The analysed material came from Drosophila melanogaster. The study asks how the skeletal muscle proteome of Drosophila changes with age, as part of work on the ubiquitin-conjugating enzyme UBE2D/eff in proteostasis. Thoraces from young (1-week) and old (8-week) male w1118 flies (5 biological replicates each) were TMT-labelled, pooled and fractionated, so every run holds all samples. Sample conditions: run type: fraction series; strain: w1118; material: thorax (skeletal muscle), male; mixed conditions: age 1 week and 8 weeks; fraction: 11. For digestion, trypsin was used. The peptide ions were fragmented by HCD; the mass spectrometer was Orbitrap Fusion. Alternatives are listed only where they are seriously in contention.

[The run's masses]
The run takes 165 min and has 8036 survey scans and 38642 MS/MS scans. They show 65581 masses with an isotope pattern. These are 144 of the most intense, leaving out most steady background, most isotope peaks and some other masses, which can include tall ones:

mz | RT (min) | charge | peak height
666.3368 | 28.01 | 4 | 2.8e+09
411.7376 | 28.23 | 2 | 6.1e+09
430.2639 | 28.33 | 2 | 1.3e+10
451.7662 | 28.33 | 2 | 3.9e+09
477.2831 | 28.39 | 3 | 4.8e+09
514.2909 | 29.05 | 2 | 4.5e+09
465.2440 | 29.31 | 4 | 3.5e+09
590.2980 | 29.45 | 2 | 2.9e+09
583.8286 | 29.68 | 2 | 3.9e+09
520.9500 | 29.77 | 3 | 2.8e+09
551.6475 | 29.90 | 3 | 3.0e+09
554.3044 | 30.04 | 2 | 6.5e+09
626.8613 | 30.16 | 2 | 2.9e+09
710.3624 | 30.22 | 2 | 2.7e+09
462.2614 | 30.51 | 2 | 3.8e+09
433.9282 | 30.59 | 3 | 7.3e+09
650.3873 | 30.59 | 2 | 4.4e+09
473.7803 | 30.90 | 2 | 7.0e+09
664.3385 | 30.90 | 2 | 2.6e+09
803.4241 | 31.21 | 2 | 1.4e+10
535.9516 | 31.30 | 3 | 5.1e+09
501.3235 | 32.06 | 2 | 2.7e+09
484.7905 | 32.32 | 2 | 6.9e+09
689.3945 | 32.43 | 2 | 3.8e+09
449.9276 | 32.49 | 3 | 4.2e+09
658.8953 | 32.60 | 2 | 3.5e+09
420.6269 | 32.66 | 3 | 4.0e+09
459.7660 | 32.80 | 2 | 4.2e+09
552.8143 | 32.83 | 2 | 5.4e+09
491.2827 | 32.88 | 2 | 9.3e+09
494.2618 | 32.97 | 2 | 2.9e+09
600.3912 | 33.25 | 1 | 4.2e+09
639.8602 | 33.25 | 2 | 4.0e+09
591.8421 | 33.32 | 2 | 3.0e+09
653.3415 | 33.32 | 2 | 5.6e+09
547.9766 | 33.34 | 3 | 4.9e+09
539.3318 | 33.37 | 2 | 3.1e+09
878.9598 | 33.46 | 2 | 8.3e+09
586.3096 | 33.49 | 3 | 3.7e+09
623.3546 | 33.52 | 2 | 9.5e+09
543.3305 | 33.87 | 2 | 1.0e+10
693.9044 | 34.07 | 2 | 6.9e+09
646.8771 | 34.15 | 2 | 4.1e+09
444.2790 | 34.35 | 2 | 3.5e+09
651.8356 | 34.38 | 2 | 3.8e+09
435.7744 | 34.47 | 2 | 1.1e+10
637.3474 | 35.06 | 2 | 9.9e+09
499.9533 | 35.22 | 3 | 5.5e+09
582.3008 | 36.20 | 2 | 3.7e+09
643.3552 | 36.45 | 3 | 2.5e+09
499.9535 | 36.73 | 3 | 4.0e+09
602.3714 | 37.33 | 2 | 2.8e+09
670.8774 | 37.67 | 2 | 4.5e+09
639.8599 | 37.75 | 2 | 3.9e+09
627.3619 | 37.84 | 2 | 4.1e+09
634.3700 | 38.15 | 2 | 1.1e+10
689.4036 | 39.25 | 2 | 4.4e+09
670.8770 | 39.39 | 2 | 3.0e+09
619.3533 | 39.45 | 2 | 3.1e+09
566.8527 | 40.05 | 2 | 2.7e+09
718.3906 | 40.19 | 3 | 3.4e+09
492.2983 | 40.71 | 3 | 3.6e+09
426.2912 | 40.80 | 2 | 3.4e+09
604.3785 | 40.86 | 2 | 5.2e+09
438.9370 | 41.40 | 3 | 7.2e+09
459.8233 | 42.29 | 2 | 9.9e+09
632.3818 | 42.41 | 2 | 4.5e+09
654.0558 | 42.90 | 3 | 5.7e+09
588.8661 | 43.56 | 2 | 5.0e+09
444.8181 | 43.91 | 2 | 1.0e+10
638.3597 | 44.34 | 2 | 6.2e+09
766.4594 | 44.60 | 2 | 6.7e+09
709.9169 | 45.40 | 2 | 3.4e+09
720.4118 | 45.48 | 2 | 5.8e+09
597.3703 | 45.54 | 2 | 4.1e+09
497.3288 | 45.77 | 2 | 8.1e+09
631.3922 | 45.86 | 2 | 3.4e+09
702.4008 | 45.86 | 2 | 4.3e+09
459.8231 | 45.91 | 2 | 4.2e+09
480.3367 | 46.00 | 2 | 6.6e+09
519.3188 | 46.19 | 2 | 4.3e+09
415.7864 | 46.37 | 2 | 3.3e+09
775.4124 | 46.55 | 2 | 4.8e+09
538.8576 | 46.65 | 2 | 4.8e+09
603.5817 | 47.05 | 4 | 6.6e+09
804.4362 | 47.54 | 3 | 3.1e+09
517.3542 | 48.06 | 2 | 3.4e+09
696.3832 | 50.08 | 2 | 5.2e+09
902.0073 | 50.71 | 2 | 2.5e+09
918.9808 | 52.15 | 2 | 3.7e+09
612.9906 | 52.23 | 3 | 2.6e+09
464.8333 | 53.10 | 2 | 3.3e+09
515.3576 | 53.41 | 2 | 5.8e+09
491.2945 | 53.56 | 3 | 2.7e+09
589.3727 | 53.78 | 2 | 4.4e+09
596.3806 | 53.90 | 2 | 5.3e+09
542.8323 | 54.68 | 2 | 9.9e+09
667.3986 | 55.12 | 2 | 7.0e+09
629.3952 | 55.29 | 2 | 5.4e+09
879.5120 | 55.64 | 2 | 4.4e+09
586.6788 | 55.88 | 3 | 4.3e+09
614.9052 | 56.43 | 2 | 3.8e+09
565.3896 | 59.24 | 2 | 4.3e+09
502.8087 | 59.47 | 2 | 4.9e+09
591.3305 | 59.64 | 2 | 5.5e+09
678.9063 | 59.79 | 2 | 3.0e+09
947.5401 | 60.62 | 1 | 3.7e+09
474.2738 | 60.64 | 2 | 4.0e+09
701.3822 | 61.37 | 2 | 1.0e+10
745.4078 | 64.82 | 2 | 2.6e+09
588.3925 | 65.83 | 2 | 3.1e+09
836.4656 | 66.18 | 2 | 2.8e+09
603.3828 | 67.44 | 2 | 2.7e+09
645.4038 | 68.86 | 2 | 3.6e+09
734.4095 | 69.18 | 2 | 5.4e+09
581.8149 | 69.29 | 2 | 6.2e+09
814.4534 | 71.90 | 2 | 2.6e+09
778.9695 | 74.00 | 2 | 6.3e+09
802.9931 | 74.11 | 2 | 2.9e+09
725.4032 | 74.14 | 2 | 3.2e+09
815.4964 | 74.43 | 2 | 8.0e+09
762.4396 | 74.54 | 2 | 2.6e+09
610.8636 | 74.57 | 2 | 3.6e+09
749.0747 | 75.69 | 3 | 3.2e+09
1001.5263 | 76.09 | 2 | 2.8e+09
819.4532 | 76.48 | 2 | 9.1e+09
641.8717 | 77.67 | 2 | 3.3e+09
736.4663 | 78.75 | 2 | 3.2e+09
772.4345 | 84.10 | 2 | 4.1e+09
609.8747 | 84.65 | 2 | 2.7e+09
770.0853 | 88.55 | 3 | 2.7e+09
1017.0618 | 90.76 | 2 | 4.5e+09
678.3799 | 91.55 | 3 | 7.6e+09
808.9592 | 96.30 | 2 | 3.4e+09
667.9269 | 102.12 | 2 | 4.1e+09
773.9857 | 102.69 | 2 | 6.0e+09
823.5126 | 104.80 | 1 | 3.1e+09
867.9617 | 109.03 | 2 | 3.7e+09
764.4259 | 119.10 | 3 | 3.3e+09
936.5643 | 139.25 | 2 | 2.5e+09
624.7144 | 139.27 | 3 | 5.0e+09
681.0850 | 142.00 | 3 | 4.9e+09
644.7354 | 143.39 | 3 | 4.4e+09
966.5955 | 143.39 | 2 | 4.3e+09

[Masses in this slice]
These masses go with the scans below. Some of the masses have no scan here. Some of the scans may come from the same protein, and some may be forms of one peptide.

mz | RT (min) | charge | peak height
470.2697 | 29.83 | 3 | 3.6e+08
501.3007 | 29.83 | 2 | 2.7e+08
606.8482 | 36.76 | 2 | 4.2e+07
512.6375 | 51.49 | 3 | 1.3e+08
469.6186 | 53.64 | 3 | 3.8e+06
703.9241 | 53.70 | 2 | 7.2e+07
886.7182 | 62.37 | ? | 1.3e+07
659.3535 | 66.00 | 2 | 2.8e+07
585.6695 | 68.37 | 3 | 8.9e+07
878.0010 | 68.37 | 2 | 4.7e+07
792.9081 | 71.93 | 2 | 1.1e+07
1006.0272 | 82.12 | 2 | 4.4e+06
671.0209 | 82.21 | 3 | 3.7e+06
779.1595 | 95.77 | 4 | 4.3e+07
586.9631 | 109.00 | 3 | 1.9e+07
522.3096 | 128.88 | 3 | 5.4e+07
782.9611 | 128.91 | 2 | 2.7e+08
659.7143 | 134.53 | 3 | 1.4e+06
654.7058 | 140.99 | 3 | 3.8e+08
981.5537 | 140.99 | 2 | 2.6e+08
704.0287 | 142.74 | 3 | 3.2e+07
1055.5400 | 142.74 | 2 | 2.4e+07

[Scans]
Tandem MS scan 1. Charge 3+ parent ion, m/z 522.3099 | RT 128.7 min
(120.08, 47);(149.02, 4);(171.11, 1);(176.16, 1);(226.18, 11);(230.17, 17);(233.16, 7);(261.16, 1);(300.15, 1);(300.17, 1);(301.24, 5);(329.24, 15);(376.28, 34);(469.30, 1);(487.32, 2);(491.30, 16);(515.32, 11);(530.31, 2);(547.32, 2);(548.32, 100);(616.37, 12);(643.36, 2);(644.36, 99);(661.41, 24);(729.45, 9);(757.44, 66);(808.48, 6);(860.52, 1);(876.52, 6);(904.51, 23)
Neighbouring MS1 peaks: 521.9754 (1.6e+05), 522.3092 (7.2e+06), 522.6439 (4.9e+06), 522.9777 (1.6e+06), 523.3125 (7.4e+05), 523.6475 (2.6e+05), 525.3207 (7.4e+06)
Potential peptides:
1) (tmt)-VWEIFIGDK(tmt) [99%]
Protein: Glycine N-methyltransferase (Gnmt, Q9VG42)
What each peak is:
m/z 120.08: immonium F
m/z 171.11: internal IG
m/z 230.17: intact tag
m/z 233.16: internal IF-CO
m/z 261.16: internal IF
m/z 301.24: a1
m/z 329.24: b1
m/z 376.28: y1
m/z 487.32: a2
m/z 491.30: y2
m/z 515.32: b2
m/z 530.31: y3-H2O
m/z 548.32: y3
m/z 616.37: a3
m/z 644.36: b3
m/z 661.41: y4
m/z 729.45: a4
m/z 757.44: b4
m/z 808.48: y5
m/z 876.52: a5
m/z 904.51: b5

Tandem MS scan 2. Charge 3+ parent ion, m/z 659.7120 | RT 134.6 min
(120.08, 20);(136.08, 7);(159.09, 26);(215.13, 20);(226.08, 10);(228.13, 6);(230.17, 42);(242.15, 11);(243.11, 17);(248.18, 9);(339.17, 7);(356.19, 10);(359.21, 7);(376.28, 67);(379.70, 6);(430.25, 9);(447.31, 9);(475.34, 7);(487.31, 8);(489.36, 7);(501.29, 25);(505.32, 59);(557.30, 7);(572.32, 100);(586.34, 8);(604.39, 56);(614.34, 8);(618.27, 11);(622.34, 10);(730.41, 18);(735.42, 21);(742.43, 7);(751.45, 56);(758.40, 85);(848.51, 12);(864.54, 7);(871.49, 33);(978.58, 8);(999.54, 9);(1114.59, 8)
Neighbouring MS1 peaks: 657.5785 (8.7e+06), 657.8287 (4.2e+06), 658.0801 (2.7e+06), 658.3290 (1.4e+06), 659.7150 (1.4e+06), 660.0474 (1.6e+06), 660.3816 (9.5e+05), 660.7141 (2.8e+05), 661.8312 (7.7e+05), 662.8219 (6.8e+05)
Potential peptides:
1) (tmt)-EAAAWLQNLFVEK(tmt) [99%]
Protein: 1-Acylglycerol-3-phosphate O-acyltransferase 3, isoform E (Agpat3, D5AEK7)
What each peak is:
m/z 120.08: immonium F
m/z 159.09: immonium W
m/z 228.13: internal NL
m/z 230.17: intact tag
m/z 242.15: internal LQ
m/z 243.11: internal QN
m/z 356.19: internal LQN
m/z 359.21: b1
m/z 376.28: y1
m/z 430.25: b2
m/z 487.31: y2-H2O
m/z 501.29: b3
m/z 505.32: y2
m/z 572.32: b4
m/z 604.39: y3
m/z 730.41: y10-NH3++
m/z 751.45: y4
m/z 758.40: b5
m/z 864.54: y5
m/z 871.49: b6
m/z 978.58: y6
m/z 999.54: b7

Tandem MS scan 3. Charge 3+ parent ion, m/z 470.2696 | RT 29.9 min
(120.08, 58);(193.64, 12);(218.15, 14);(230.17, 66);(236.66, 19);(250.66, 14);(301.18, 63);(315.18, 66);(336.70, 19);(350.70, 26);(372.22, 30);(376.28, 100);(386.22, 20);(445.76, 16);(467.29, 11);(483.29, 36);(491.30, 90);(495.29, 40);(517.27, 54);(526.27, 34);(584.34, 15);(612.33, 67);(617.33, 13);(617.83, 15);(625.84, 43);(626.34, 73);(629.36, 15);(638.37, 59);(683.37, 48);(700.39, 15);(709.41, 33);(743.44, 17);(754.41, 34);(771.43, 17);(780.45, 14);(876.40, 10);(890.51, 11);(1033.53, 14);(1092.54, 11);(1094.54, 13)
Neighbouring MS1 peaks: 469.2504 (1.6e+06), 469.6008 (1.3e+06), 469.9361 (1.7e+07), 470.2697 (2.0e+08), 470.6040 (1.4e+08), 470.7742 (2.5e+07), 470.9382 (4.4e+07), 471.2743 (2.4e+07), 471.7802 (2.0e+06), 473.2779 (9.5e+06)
Potential peptides:
1) (tmt)-RNEAAFDK(tmt) [99%]
Protein: Glycine N-methyltransferase (Gnmt, Q9VG42)
What each peak is:
m/z 120.08: immonium F
m/z 193.64: b1++
m/z 230.17: intact tag
m/z 250.66: b2++
m/z 315.18: b3++
m/z 350.70: b4++
m/z 376.28: y1
m/z 386.22: b5++
m/z 483.29: b2-NH3
m/z 491.30: y2
m/z 517.27: b7++
m/z 612.33: b3-NH3
m/z 629.36: b3
m/z 638.37: y3
m/z 683.37: b4-NH3
m/z 700.39: b4
m/z 709.41: y4
m/z 743.44: a5
m/z 754.41: b5-NH3
m/z 771.43: b5
m/z 780.45: y5
m/z 1033.53: b7

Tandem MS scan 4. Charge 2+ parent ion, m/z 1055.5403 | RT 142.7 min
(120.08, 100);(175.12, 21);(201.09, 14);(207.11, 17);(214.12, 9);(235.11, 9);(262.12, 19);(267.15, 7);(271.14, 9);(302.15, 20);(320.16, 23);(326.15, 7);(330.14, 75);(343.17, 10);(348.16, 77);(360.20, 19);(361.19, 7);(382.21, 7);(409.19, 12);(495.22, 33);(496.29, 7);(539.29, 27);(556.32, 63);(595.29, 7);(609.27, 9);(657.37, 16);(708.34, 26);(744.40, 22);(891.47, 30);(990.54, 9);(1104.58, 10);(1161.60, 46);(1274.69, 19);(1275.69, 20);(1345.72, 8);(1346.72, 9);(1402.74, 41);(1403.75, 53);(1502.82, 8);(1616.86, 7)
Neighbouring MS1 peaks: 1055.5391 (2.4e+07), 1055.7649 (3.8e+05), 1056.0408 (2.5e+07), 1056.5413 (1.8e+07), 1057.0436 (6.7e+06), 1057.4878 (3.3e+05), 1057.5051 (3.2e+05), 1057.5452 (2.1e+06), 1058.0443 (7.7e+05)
Potential peptides:
1) (ac)-ASFFNVGALGNVFSTPVGQR [99%]
Protein: GH05942p (DmTOM1, Q9VSZ1)
What each peak is:
m/z 120.08: immonium F
m/z 175.12: y1
m/z 201.09: b2
m/z 207.11: internal SF-CO
m/z 214.12: internal NV
m/z 235.11: internal SF
m/z 262.12: internal FN
m/z 271.14: internal NVG
m/z 320.16: a3
m/z 330.14: b3-H2O
m/z 343.17: y3-NH3
m/z 348.16: b3
m/z 360.20: y3
m/z 361.19: internal FNV
m/z 382.21: internal PVGQ
m/z 409.19: internal FFN
m/z 495.22: b4
m/z 539.29: y5-NH3
m/z 556.32: y5
m/z 609.27: b5
m/z 657.37: y6
m/z 708.34: b6
m/z 744.40: y7
m/z 891.47: y8
m/z 990.54: y9
m/z 1104.58: y10
m/z 1161.60: y11
m/z 1274.69: y12
m/z 1275.69: y12 isotope
m/z 1345.72: y13
m/z 1346.72: y13 isotope
m/z 1402.74: y14
m/z 1403.75: y14 isotope

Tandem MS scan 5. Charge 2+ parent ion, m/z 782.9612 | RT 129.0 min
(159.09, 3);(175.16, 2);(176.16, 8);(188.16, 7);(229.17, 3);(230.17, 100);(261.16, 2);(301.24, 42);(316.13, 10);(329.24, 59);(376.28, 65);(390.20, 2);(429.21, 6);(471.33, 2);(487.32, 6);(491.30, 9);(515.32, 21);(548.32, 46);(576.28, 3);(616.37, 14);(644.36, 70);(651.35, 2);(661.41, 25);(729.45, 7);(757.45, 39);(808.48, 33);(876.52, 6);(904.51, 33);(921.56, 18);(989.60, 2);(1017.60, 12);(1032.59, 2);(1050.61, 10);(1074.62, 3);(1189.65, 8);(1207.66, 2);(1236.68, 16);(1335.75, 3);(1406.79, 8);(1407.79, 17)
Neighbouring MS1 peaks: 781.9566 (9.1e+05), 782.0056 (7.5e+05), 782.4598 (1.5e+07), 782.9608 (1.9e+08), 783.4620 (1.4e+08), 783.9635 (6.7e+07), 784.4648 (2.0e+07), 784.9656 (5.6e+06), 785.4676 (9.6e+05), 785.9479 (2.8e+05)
Same neutral mass as scan 1, at another charge and at about the same time. Recurring here: that scan's b3, b4, b5, y1, y2, y3, y4 and y5.
Potential peptides:
1) (tmt)-VWEIFIGDK(tmt) [99%]
Protein: Glycine N-methyltransferase (Gnmt, Q9VG42)
What each peak is:
m/z 159.09: immonium W
m/z 230.17: intact tag
m/z 261.16: internal IF
m/z 301.24: a1
m/z 316.13: internal WE
m/z 329.24: b1
m/z 376.28: y1
m/z 390.20: internal EIF
m/z 429.21: internal WEI
m/z 487.32: a2
m/z 491.30: y2
m/z 515.32: b2
m/z 548.32: y3
m/z 576.28: internal WEIF
m/z 616.37: a3
m/z 644.36: b3
m/z 661.41: y4
m/z 729.45: a4
m/z 757.45: b4
m/z 808.48: y5
m/z 876.52: a5
m/z 904.51: b5
m/z 921.56: y6
m/z 989.60: a6
m/z 1017.60: b6
m/z 1032.59: y7-H2O
m/z 1050.61: y7
m/z 1074.62: b7
m/z 1189.65: b8
m/z 1236.68: y8

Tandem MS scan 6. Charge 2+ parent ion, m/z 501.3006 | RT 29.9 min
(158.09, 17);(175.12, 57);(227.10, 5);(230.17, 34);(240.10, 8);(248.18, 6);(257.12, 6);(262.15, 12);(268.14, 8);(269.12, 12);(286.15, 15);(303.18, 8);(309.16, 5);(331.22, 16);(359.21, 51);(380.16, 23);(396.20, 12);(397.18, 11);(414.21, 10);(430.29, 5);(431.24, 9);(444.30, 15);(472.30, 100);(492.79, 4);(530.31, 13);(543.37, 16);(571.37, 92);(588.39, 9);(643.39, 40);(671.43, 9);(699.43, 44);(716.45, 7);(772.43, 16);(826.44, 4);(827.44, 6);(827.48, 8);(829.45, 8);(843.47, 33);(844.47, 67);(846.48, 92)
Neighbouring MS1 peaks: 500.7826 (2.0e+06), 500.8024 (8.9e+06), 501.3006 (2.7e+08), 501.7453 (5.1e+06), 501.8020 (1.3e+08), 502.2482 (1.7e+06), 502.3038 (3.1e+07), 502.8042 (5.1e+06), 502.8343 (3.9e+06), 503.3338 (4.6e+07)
Potential peptides: unassigned

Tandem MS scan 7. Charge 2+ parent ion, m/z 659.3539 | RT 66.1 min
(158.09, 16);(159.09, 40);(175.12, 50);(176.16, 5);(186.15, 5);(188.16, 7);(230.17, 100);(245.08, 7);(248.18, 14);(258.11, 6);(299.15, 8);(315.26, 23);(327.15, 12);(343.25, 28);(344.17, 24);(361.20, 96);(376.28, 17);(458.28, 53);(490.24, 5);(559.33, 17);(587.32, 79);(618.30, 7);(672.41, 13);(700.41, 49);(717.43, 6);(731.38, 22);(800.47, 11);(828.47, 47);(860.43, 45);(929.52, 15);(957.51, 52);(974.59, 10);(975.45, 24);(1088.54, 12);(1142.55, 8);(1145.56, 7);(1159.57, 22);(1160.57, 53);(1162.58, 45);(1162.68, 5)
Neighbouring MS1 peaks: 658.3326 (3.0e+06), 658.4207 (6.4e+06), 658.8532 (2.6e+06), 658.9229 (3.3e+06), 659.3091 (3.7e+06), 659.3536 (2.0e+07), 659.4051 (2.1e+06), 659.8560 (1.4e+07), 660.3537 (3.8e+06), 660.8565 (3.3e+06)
Potential peptides:
1) (tmt)-LDEIQEWR [99%]
Protein: 5-hydroxyisourate hydrolase (anon-AE003828.1, A1Z8C9)
What each peak is:
m/z 158.09: y1-NH3
m/z 159.09: immonium W
m/z 175.12: y1
m/z 230.17: intact tag
m/z 245.08: internal DE
m/z 258.11: internal QE
m/z 315.26: a1
m/z 343.25: b1
m/z 344.17: y2-NH3
m/z 361.20: y2
m/z 458.28: b2
m/z 490.24: y3
m/z 559.33: a3
m/z 587.32: b3
m/z 618.30: y4
m/z 672.41: a4
m/z 700.41: b4
m/z 731.38: y5
m/z 800.47: a5
m/z 828.47: b5
m/z 860.43: y6
m/z 929.52: a6
m/z 957.51: b6
m/z 975.45: y7

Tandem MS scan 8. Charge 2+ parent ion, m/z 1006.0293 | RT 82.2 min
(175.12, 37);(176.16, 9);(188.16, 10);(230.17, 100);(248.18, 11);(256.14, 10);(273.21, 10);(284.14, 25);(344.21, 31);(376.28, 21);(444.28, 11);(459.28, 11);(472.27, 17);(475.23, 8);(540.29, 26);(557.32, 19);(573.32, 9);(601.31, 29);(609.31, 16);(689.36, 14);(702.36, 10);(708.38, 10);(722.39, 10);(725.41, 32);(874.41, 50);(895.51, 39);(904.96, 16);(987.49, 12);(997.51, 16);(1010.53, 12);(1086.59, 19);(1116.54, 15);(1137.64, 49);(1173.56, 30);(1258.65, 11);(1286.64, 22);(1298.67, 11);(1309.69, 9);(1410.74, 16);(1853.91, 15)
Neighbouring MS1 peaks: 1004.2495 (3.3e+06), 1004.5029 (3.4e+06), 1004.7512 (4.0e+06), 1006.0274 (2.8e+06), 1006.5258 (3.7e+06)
Potential peptides:
1) (tmt)-NQETGDLEGLPAPWVR [99%]
Protein: non-specific serine/threonine protein kinase (Pak3, A0A0B4KGS4)
What each peak is:
m/z 175.12: y1
m/z 230.17: intact tag
m/z 256.14: internal PW-CO
m/z 284.14: internal PW
m/z 344.21: b1
m/z 444.28: a2
m/z 472.27: b2
m/z 540.29: y4-NH3
m/z 557.32: y4
m/z 573.32: a3
m/z 601.31: b3
m/z 702.36: b4
m/z 708.38: y6-NH3
m/z 725.41: y6
m/z 874.41: b6
m/z 895.51: y8
m/z 987.49: b7
m/z 997.51: p-NH3++
m/z 1116.54: b8
m/z 1137.64: y10
m/z 1173.56: b9
m/z 1258.65: a10
m/z 1286.64: b10
m/z 1309.69: y12
m/z 1410.74: y13

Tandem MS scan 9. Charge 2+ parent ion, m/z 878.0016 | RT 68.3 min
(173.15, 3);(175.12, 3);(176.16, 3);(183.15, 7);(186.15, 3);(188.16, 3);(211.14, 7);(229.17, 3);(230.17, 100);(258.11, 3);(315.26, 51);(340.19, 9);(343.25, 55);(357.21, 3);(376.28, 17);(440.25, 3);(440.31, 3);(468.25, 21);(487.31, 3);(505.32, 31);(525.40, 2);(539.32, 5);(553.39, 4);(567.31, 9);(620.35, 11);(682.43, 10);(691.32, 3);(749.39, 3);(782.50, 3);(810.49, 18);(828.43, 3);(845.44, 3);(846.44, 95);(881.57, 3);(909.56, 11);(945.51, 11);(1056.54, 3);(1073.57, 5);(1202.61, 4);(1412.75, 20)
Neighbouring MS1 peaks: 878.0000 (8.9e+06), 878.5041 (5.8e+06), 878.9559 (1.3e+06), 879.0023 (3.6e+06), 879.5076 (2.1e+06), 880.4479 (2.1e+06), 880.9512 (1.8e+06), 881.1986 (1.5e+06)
Potential peptides:
1) (tmt)-IPLEQVPEDEK(tmt) [99%]
Protein: 1-Acylglycerol-3-phosphate O-acyltransferase 3, isoform E (Agpat3, D5AEK7)
What each peak is:
m/z 183.15: internal PL-CO
m/z 211.14: internal PL
m/z 230.17: intact tag
m/z 258.11: internal EQ
m/z 315.26: a1
m/z 340.19: internal PLE
m/z 343.25: b1
m/z 376.28: y1
m/z 440.31: b2
m/z 468.25: internal PLEQ
m/z 487.31: y2-H2O
m/z 505.32: y2
m/z 525.40: a3
m/z 553.39: b3
m/z 567.31: internal PLEQV
m/z 620.35: y3
m/z 682.43: b4
m/z 749.39: y4
m/z 782.50: a5
m/z 810.49: b5
m/z 828.43: y5-H2O
m/z 846.44: y5
m/z 881.57: a6
m/z 909.56: b6
m/z 945.51: y6
m/z 1056.54: y7-NH3
m/z 1073.57: y7
m/z 1202.61: y8
m/z 1412.75: y10

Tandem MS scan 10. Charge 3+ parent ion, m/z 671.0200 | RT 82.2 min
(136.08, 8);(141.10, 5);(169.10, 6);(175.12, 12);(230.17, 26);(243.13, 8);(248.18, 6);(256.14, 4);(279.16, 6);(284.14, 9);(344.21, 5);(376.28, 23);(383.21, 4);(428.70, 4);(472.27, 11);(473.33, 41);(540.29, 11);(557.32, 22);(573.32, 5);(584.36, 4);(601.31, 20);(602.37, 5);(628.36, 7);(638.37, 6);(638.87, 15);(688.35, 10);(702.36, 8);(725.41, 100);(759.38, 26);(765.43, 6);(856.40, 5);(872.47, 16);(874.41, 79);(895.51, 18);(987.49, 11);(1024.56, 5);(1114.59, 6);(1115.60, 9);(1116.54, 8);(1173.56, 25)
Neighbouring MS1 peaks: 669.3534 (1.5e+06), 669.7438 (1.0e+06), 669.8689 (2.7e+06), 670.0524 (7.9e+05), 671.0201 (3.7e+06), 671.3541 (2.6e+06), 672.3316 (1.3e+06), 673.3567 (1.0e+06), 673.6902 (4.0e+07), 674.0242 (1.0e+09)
The same neutral mass as scan 8, at another charge and at about the same time. Shared peaks include scan 8's b6, b7, b8, b9, y1, y4, y6 and y8.
Potential peptides:
1) (tmt)-NQETGDLEGLPAPWVR [99%]
Protein: non-specific serine/threonine protein kinase (Pak3, A0A0B4KGS4)
What each peak is:
m/z 141.10: internal PA-CO
m/z 169.10: internal PA
m/z 175.12: y1
m/z 230.17: intact tag
m/z 243.13: internal LE
m/z 256.14: internal PW-CO
m/z 279.16: y4++
m/z 284.14: internal PW
m/z 344.21: b1
m/z 383.21: internal PWV
m/z 472.27: b2
m/z 540.29: y4-NH3
m/z 557.32: y4
m/z 573.32: a3
m/z 601.31: b3
m/z 628.36: y5
m/z 702.36: b4
m/z 725.41: y6
m/z 759.38: b5
m/z 856.40: b6-H2O
m/z 874.41: b6
m/z 895.51: y8
m/z 987.49: b7
m/z 1024.56: y9
m/z 1116.54: b8
m/z 1173.56: b9

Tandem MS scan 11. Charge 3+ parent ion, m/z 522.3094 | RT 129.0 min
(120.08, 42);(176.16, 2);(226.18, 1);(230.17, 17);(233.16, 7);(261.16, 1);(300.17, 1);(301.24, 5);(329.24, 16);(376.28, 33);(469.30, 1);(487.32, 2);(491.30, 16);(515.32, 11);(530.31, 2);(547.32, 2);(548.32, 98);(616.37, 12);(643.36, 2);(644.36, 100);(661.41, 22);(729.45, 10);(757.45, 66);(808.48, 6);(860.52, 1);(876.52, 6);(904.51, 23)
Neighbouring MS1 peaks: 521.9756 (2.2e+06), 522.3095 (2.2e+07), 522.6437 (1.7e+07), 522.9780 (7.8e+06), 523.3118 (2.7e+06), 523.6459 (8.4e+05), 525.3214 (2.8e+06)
Same neutral mass as scan 5, in a different charge state and at about the same time. Shared peaks include scan 5's b3, b4, b5, y1, y2, y3, y4 and y5.
Potential peptides:
1) (tmt)-VWEIFIGDK(tmt) [99%]
Protein: Glycine N-methyltransferase (Gnmt, Q9VG42)
What each peak is:
m/z 120.08: immonium F
m/z 230.17: intact tag
m/z 233.16: internal IF-CO
m/z 261.16: internal IF
m/z 301.24: a1
m/z 329.24: b1
m/z 376.28: y1
m/z 487.32: a2
m/z 491.30: y2
m/z 515.32: b2
m/z 530.31: y3-H2O
m/z 548.32: y3
m/z 616.37: a3
m/z 644.36: b3
m/z 661.41: y4
m/z 729.45: a4
m/z 757.45: b4
m/z 808.48: y5
m/z 876.52: a5
m/z 904.51: b5

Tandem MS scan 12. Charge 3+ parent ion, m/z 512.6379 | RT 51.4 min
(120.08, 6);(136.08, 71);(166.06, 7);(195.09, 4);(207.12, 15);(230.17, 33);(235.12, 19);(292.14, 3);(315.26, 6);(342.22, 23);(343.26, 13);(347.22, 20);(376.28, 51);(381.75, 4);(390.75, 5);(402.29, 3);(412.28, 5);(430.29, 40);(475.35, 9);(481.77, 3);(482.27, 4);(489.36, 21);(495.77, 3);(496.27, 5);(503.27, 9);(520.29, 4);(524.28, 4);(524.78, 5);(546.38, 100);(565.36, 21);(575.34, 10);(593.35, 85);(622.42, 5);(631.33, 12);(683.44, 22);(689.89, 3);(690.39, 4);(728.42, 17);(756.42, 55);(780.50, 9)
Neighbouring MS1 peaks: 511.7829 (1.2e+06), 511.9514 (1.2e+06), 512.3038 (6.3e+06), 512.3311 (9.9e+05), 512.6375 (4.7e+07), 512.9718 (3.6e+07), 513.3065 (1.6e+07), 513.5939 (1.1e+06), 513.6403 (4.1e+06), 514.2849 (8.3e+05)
Potential peptides:
1) (tmt)-LSYYPHGLK(tmt) [99%]
Protein: Glycine N-methyltransferase (Gnmt, Q9VG42)
What each peak is:
m/z 136.08: immonium Y
m/z 195.09: internal HG
m/z 207.12: internal PH-CO
m/z 230.17: intact tag
m/z 235.12: internal PH
m/z 292.14: internal PHG
m/z 315.26: a1
m/z 342.22: y4++
m/z 343.26: b1
m/z 376.28: y1
m/z 390.75: y5++
m/z 402.29: a2
m/z 412.28: b2-H2O
m/z 430.29: b2
m/z 489.36: y2
m/z 495.77: b6++
m/z 524.28: b7++
m/z 546.38: y3
m/z 565.36: a3
m/z 575.34: b3-H2O
m/z 593.35: b3
m/z 683.44: y4
m/z 728.42: a4
m/z 756.42: b4
m/z 780.50: y5

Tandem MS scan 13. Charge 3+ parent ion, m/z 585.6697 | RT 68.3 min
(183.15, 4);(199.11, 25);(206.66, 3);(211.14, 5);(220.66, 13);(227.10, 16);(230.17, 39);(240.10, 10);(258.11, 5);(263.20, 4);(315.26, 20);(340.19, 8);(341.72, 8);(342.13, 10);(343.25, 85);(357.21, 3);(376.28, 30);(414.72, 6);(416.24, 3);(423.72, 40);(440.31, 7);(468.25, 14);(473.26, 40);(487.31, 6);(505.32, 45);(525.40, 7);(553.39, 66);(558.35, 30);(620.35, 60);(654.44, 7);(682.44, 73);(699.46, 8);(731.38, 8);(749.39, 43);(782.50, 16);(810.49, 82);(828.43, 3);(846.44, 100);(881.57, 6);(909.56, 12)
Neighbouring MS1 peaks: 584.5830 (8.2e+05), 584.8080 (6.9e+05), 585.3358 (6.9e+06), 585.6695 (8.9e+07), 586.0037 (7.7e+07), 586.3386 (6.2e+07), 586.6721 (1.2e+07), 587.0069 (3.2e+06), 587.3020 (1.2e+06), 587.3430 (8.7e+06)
The same neutral mass as scan 9, at another charge and at about the same time. Recurring here: scan 9's b4, b5, b6, y1, y2, y3, y4 and y5.
Potential peptides:
1) (tmt)-IPLEQVPEDEK(tmt) [99%]
Protein: 1-Acylglycerol-3-phosphate O-acyltransferase 3, isoform E (Agpat3, D5AEK7)
What each peak is:
m/z 183.15: internal PL-CO
m/z 199.11: internal PE-CO
m/z 211.14: internal PL
m/z 227.10: internal PE
m/z 230.17: intact tag
m/z 240.10: internal EQ-H2O
m/z 258.11: internal EQ
m/z 315.26: a1
m/z 340.19: internal PLE
m/z 342.13: internal PED
m/z 343.25: b1
m/z 376.28: y1
m/z 414.72: y5-H2O++
m/z 423.72: y5++
m/z 440.31: b2
m/z 468.25: internal PLEQ
m/z 473.26: y6++
m/z 487.31: y2-H2O
m/z 505.32: y2
m/z 525.40: a3
m/z 553.39: b3
m/z 620.35: y3
m/z 654.44: a4
m/z 682.44: b4
m/z 731.38: y4-H2O
m/z 749.39: y4
m/z 782.50: a5
m/z 810.49: b5
m/z 828.43: y5-H2O
m/z 846.44: y5
m/z 881.57: a6
m/z 909.56: b6

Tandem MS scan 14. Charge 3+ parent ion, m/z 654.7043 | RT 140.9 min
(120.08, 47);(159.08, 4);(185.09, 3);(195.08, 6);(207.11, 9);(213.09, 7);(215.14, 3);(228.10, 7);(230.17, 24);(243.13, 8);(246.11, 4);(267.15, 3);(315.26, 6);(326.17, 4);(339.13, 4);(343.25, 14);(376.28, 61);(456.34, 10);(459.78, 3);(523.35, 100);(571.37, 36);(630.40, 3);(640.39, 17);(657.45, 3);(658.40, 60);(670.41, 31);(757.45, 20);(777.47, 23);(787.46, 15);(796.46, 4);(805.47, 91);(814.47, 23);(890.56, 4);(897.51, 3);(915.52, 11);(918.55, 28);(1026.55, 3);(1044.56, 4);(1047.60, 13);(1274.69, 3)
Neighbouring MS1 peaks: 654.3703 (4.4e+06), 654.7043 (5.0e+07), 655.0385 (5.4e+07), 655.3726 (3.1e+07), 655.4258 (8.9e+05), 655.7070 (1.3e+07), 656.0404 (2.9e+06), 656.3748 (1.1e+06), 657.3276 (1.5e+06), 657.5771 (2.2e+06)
Potential peptides:
1) (tmt)-IIDSFLETGSFFK(tmt) [99%]
Protein: 1-Acylglycerol-3-phosphate O-acyltransferase 3, isoform E (Agpat3, D5AEK7)
What each peak is:
m/z 120.08: immonium F
m/z 159.08: internal TG
m/z 215.14: internal LE-CO
m/z 228.10: internal TGS-H2O
m/z 230.17: intact tag
m/z 243.13: internal LE
m/z 246.11: internal TGS
m/z 315.26: a1
m/z 343.25: b1
m/z 376.28: y1
m/z 456.34: b2
m/z 523.35: y2
m/z 571.37: b3
m/z 630.40: a4
m/z 640.39: b4-H2O
m/z 658.40: b4
m/z 670.41: y3
m/z 757.45: y4
m/z 777.47: a5
m/z 787.46: b5-H2O
m/z 796.46: y5-H2O
m/z 805.47: b5
m/z 814.47: y5
m/z 890.56: a6
m/z 897.51: y6-H2O
m/z 915.52: y6
m/z 918.55: b6
m/z 1026.55: y7-H2O
m/z 1044.56: y7
m/z 1047.60: b7
m/z 1274.69: b10-H2O

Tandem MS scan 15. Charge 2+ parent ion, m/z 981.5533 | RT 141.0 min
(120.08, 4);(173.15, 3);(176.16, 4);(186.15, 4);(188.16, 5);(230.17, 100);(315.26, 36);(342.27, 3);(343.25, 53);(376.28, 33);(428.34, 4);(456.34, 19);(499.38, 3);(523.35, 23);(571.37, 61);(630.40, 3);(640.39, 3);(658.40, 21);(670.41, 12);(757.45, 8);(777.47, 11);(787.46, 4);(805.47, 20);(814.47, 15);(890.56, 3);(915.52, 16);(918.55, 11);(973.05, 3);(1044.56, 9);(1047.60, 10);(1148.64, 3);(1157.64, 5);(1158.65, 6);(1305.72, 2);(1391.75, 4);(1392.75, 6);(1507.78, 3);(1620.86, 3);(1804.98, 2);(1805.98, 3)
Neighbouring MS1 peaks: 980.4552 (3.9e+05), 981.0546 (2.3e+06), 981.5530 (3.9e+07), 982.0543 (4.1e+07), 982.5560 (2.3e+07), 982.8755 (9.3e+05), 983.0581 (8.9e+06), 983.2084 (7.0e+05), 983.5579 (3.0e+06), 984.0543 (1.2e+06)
The same neutral mass as scan 14, in a different charge state and at about the same time. Recurring here: scan 14's b7, y1, y2, y3, y4, y5, y6 and y7.
Potential peptides:
1) (tmt)-IIDSFLETGSFFK(tmt) [99%]
Protein: 1-Acylglycerol-3-phosphate O-acyltransferase 3, isoform E (Agpat3, D5AEK7)
What each peak is:
m/z 120.08: immonium F
m/z 230.17: intact tag
m/z 315.26: a1
m/z 343.25: b1
m/z 376.28: y1
m/z 428.34: a2
m/z 456.34: b2
m/z 523.35: y2
m/z 571.37: b3
m/z 630.40: a4
m/z 640.39: b4-H2O
m/z 658.40: b4
m/z 670.41: y3
m/z 757.45: y4
m/z 777.47: a5
m/z 787.46: b5-H2O
m/z 805.47: b5
m/z 814.47: y5
m/z 890.56: a6
m/z 915.52: y6
m/z 918.55: b6
m/z 1044.56: y7
m/z 1047.60: b7
m/z 1148.64: b8
m/z 1157.64: y8
m/z 1158.65: y8 isotope
m/z 1391.75: y10
m/z 1392.75: y10 isotope

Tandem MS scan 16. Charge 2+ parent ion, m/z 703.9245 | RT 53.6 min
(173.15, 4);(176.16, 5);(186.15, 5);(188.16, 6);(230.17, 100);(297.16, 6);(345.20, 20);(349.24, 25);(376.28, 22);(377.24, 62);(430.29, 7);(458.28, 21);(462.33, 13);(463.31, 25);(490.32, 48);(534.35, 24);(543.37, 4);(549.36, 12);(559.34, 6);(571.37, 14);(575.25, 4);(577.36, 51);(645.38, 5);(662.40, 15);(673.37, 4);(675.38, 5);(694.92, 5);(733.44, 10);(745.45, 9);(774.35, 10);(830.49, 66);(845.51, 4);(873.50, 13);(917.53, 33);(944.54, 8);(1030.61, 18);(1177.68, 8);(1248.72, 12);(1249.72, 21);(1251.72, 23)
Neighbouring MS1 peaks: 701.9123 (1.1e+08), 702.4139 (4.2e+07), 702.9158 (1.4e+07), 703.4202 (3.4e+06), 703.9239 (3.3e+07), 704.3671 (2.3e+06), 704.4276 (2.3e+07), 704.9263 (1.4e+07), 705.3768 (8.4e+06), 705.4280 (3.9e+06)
Potential peptides:
1) (tmt)-FLSPAQASK(tmt) [99%]
Protein: Smooth, isoform T (sm, A0A0B4K7I2)
What each peak is:
m/z 230.17: intact tag
m/z 297.16: internal PAQ
m/z 349.24: a1
m/z 376.28: y1
m/z 377.24: b1
m/z 462.33: a2
m/z 463.31: y2
m/z 490.32: b2
m/z 534.35: y3
m/z 549.36: a3
m/z 559.34: b3-H2O
m/z 577.36: b3
m/z 645.38: y4-NH3
m/z 662.40: y4
m/z 694.92: p-H2O++
m/z 733.44: y5
m/z 745.45: b5
m/z 830.49: y6
m/z 845.51: a6
m/z 873.50: b6
m/z 917.53: y7
m/z 944.54: b7
m/z 1030.61: y8

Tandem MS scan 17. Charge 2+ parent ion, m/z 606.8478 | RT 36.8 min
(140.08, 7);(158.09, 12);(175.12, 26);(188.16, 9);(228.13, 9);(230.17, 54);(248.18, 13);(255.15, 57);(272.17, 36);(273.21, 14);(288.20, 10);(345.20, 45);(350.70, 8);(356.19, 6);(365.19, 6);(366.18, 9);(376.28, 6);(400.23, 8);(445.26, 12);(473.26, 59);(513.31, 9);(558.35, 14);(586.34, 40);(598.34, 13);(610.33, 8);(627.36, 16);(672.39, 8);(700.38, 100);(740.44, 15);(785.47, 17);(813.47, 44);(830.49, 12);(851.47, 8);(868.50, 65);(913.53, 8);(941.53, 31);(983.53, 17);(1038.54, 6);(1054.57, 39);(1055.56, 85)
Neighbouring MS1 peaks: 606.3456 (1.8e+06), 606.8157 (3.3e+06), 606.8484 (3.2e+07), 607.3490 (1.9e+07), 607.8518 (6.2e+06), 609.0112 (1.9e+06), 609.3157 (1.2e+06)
Potential peptides:
1) (tmt)-DQINLQPR [99%]
Protein: GH11385p (Irc, Q9VEP8)
What each peak is:
m/z 158.09: y1-NH3
m/z 175.12: y1
m/z 228.13: internal IN
m/z 230.17: intact tag
m/z 255.15: y2-NH3
m/z 272.17: y2
m/z 345.20: b1
m/z 356.19: internal QIN
m/z 400.23: y3
m/z 445.26: a2
m/z 473.26: b2
m/z 513.31: y4
m/z 558.35: a3
m/z 586.34: b3
m/z 598.34: p-NH3++
m/z 610.33: y5-NH3
m/z 627.36: y5
m/z 672.39: a4
m/z 700.38: b4
m/z 740.44: y6
m/z 785.47: a5
m/z 813.47: b5
m/z 851.47: y7-NH3
m/z 868.50: y7
m/z 913.53: a6
m/z 941.53: b6

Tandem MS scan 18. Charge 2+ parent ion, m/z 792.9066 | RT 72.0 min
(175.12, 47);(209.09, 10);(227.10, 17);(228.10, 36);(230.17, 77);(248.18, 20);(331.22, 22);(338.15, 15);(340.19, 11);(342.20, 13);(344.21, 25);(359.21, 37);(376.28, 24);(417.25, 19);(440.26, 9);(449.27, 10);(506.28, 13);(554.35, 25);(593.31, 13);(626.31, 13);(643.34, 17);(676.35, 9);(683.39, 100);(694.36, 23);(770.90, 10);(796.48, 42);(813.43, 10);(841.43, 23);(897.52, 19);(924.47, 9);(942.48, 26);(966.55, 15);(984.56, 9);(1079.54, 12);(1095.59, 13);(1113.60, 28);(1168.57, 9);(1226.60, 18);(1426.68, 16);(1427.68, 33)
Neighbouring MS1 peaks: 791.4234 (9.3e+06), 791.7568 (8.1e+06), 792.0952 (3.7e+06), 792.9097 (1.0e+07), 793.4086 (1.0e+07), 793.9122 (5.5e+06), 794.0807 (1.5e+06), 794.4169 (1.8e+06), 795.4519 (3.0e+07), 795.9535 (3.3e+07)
Potential peptides:
1) (tmt)-EFSTFTPELER [99%]
Protein: Protein amnionless (Amnionless, Q9VPN2)
What each peak is:
m/z 175.12: y1
m/z 230.17: intact tag
m/z 331.22: a1
m/z 340.19: internal PEL
m/z 359.21: b1
m/z 417.25: y3
m/z 506.28: b2
m/z 593.31: b3
m/z 626.31: y5-NH3
m/z 643.34: y5
m/z 676.35: b4-H2O
m/z 694.36: b4
m/z 813.43: a5
m/z 841.43: b5
m/z 924.47: b6-H2O
m/z 942.48: b6
m/z 1079.54: y9
m/z 1168.57: b8
m/z 1226.60: y10

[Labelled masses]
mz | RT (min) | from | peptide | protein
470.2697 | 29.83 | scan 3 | (tmt)-RNEAAFDK(tmt) | Gnmt
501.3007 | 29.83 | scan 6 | no label | -
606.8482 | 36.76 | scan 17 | (tmt)-DQINLQPR | Irc
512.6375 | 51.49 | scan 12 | (tmt)-LSYYPHGLK(tmt) | Gnmt
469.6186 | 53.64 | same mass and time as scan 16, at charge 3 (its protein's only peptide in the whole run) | (tmt)-FLSPAQASK(tmt) | Smooth, isoform T (A0A0B4K7I2) (rests on one peptide)
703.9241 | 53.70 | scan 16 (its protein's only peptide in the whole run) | (tmt)-FLSPAQASK(tmt) | Smooth, isoform T (A0A0B4K7I2) (rests on one peptide)
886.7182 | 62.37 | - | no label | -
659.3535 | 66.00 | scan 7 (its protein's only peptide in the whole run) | (tmt)-LDEIQEWR | 5-hydroxyisourate hydrolase (A1Z8C9) (rests on one peptide)
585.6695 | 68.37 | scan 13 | (tmt)-IPLEQVPEDEK(tmt) | Agpat3
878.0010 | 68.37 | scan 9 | (tmt)-IPLEQVPEDEK(tmt) | Agpat3
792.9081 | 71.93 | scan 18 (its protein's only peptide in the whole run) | (tmt)-EFSTFTPELER | Amnionless (rests on one peptide)
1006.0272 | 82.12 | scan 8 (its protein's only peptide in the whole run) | (tmt)-NQETGDLEGLPAPWVR | Pak3 (rests on one peptide)
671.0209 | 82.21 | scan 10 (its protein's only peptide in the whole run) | (tmt)-NQETGDLEGLPAPWVR | Pak3 (rests on one peptide)
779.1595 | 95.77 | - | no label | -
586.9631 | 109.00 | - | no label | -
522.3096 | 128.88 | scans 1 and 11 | (tmt)-VWEIFIGDK(tmt) | Gnmt
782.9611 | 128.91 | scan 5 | (tmt)-VWEIFIGDK(tmt) | Gnmt
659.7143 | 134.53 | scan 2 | (tmt)-EAAAWLQNLFVEK(tmt) | Agpat3
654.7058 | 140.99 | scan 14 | (tmt)-IIDSFLETGSFFK(tmt) | Agpat3
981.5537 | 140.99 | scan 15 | (tmt)-IIDSFLETGSFFK(tmt) | Agpat3
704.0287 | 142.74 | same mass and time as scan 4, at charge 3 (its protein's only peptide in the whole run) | (ac)-ASFFNVGALGNVFSTPVGQR | DmTOM1 (rests on one peptide)
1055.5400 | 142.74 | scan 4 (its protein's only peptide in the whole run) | (ac)-ASFFNVGALGNVFSTPVGQR | DmTOM1 (rests on one peptide)

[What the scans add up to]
- Scans 1, 3, 5, 11 and 12: 3 peptides of Glycine N-methyltransferase (Gnmt, Q9VG42). These scans cover residues 33-41, 106-113 and 238-246 of its 289 residues.
- Scans 2, 9, 13, 14 and 15: 3 peptides of 1-Acylglycerol-3-phosphate O-acyltransferase 3, isoform E (Agpat3, D5AEK7). These scans cover residues 273-296 and 299-311 of its 397 residues.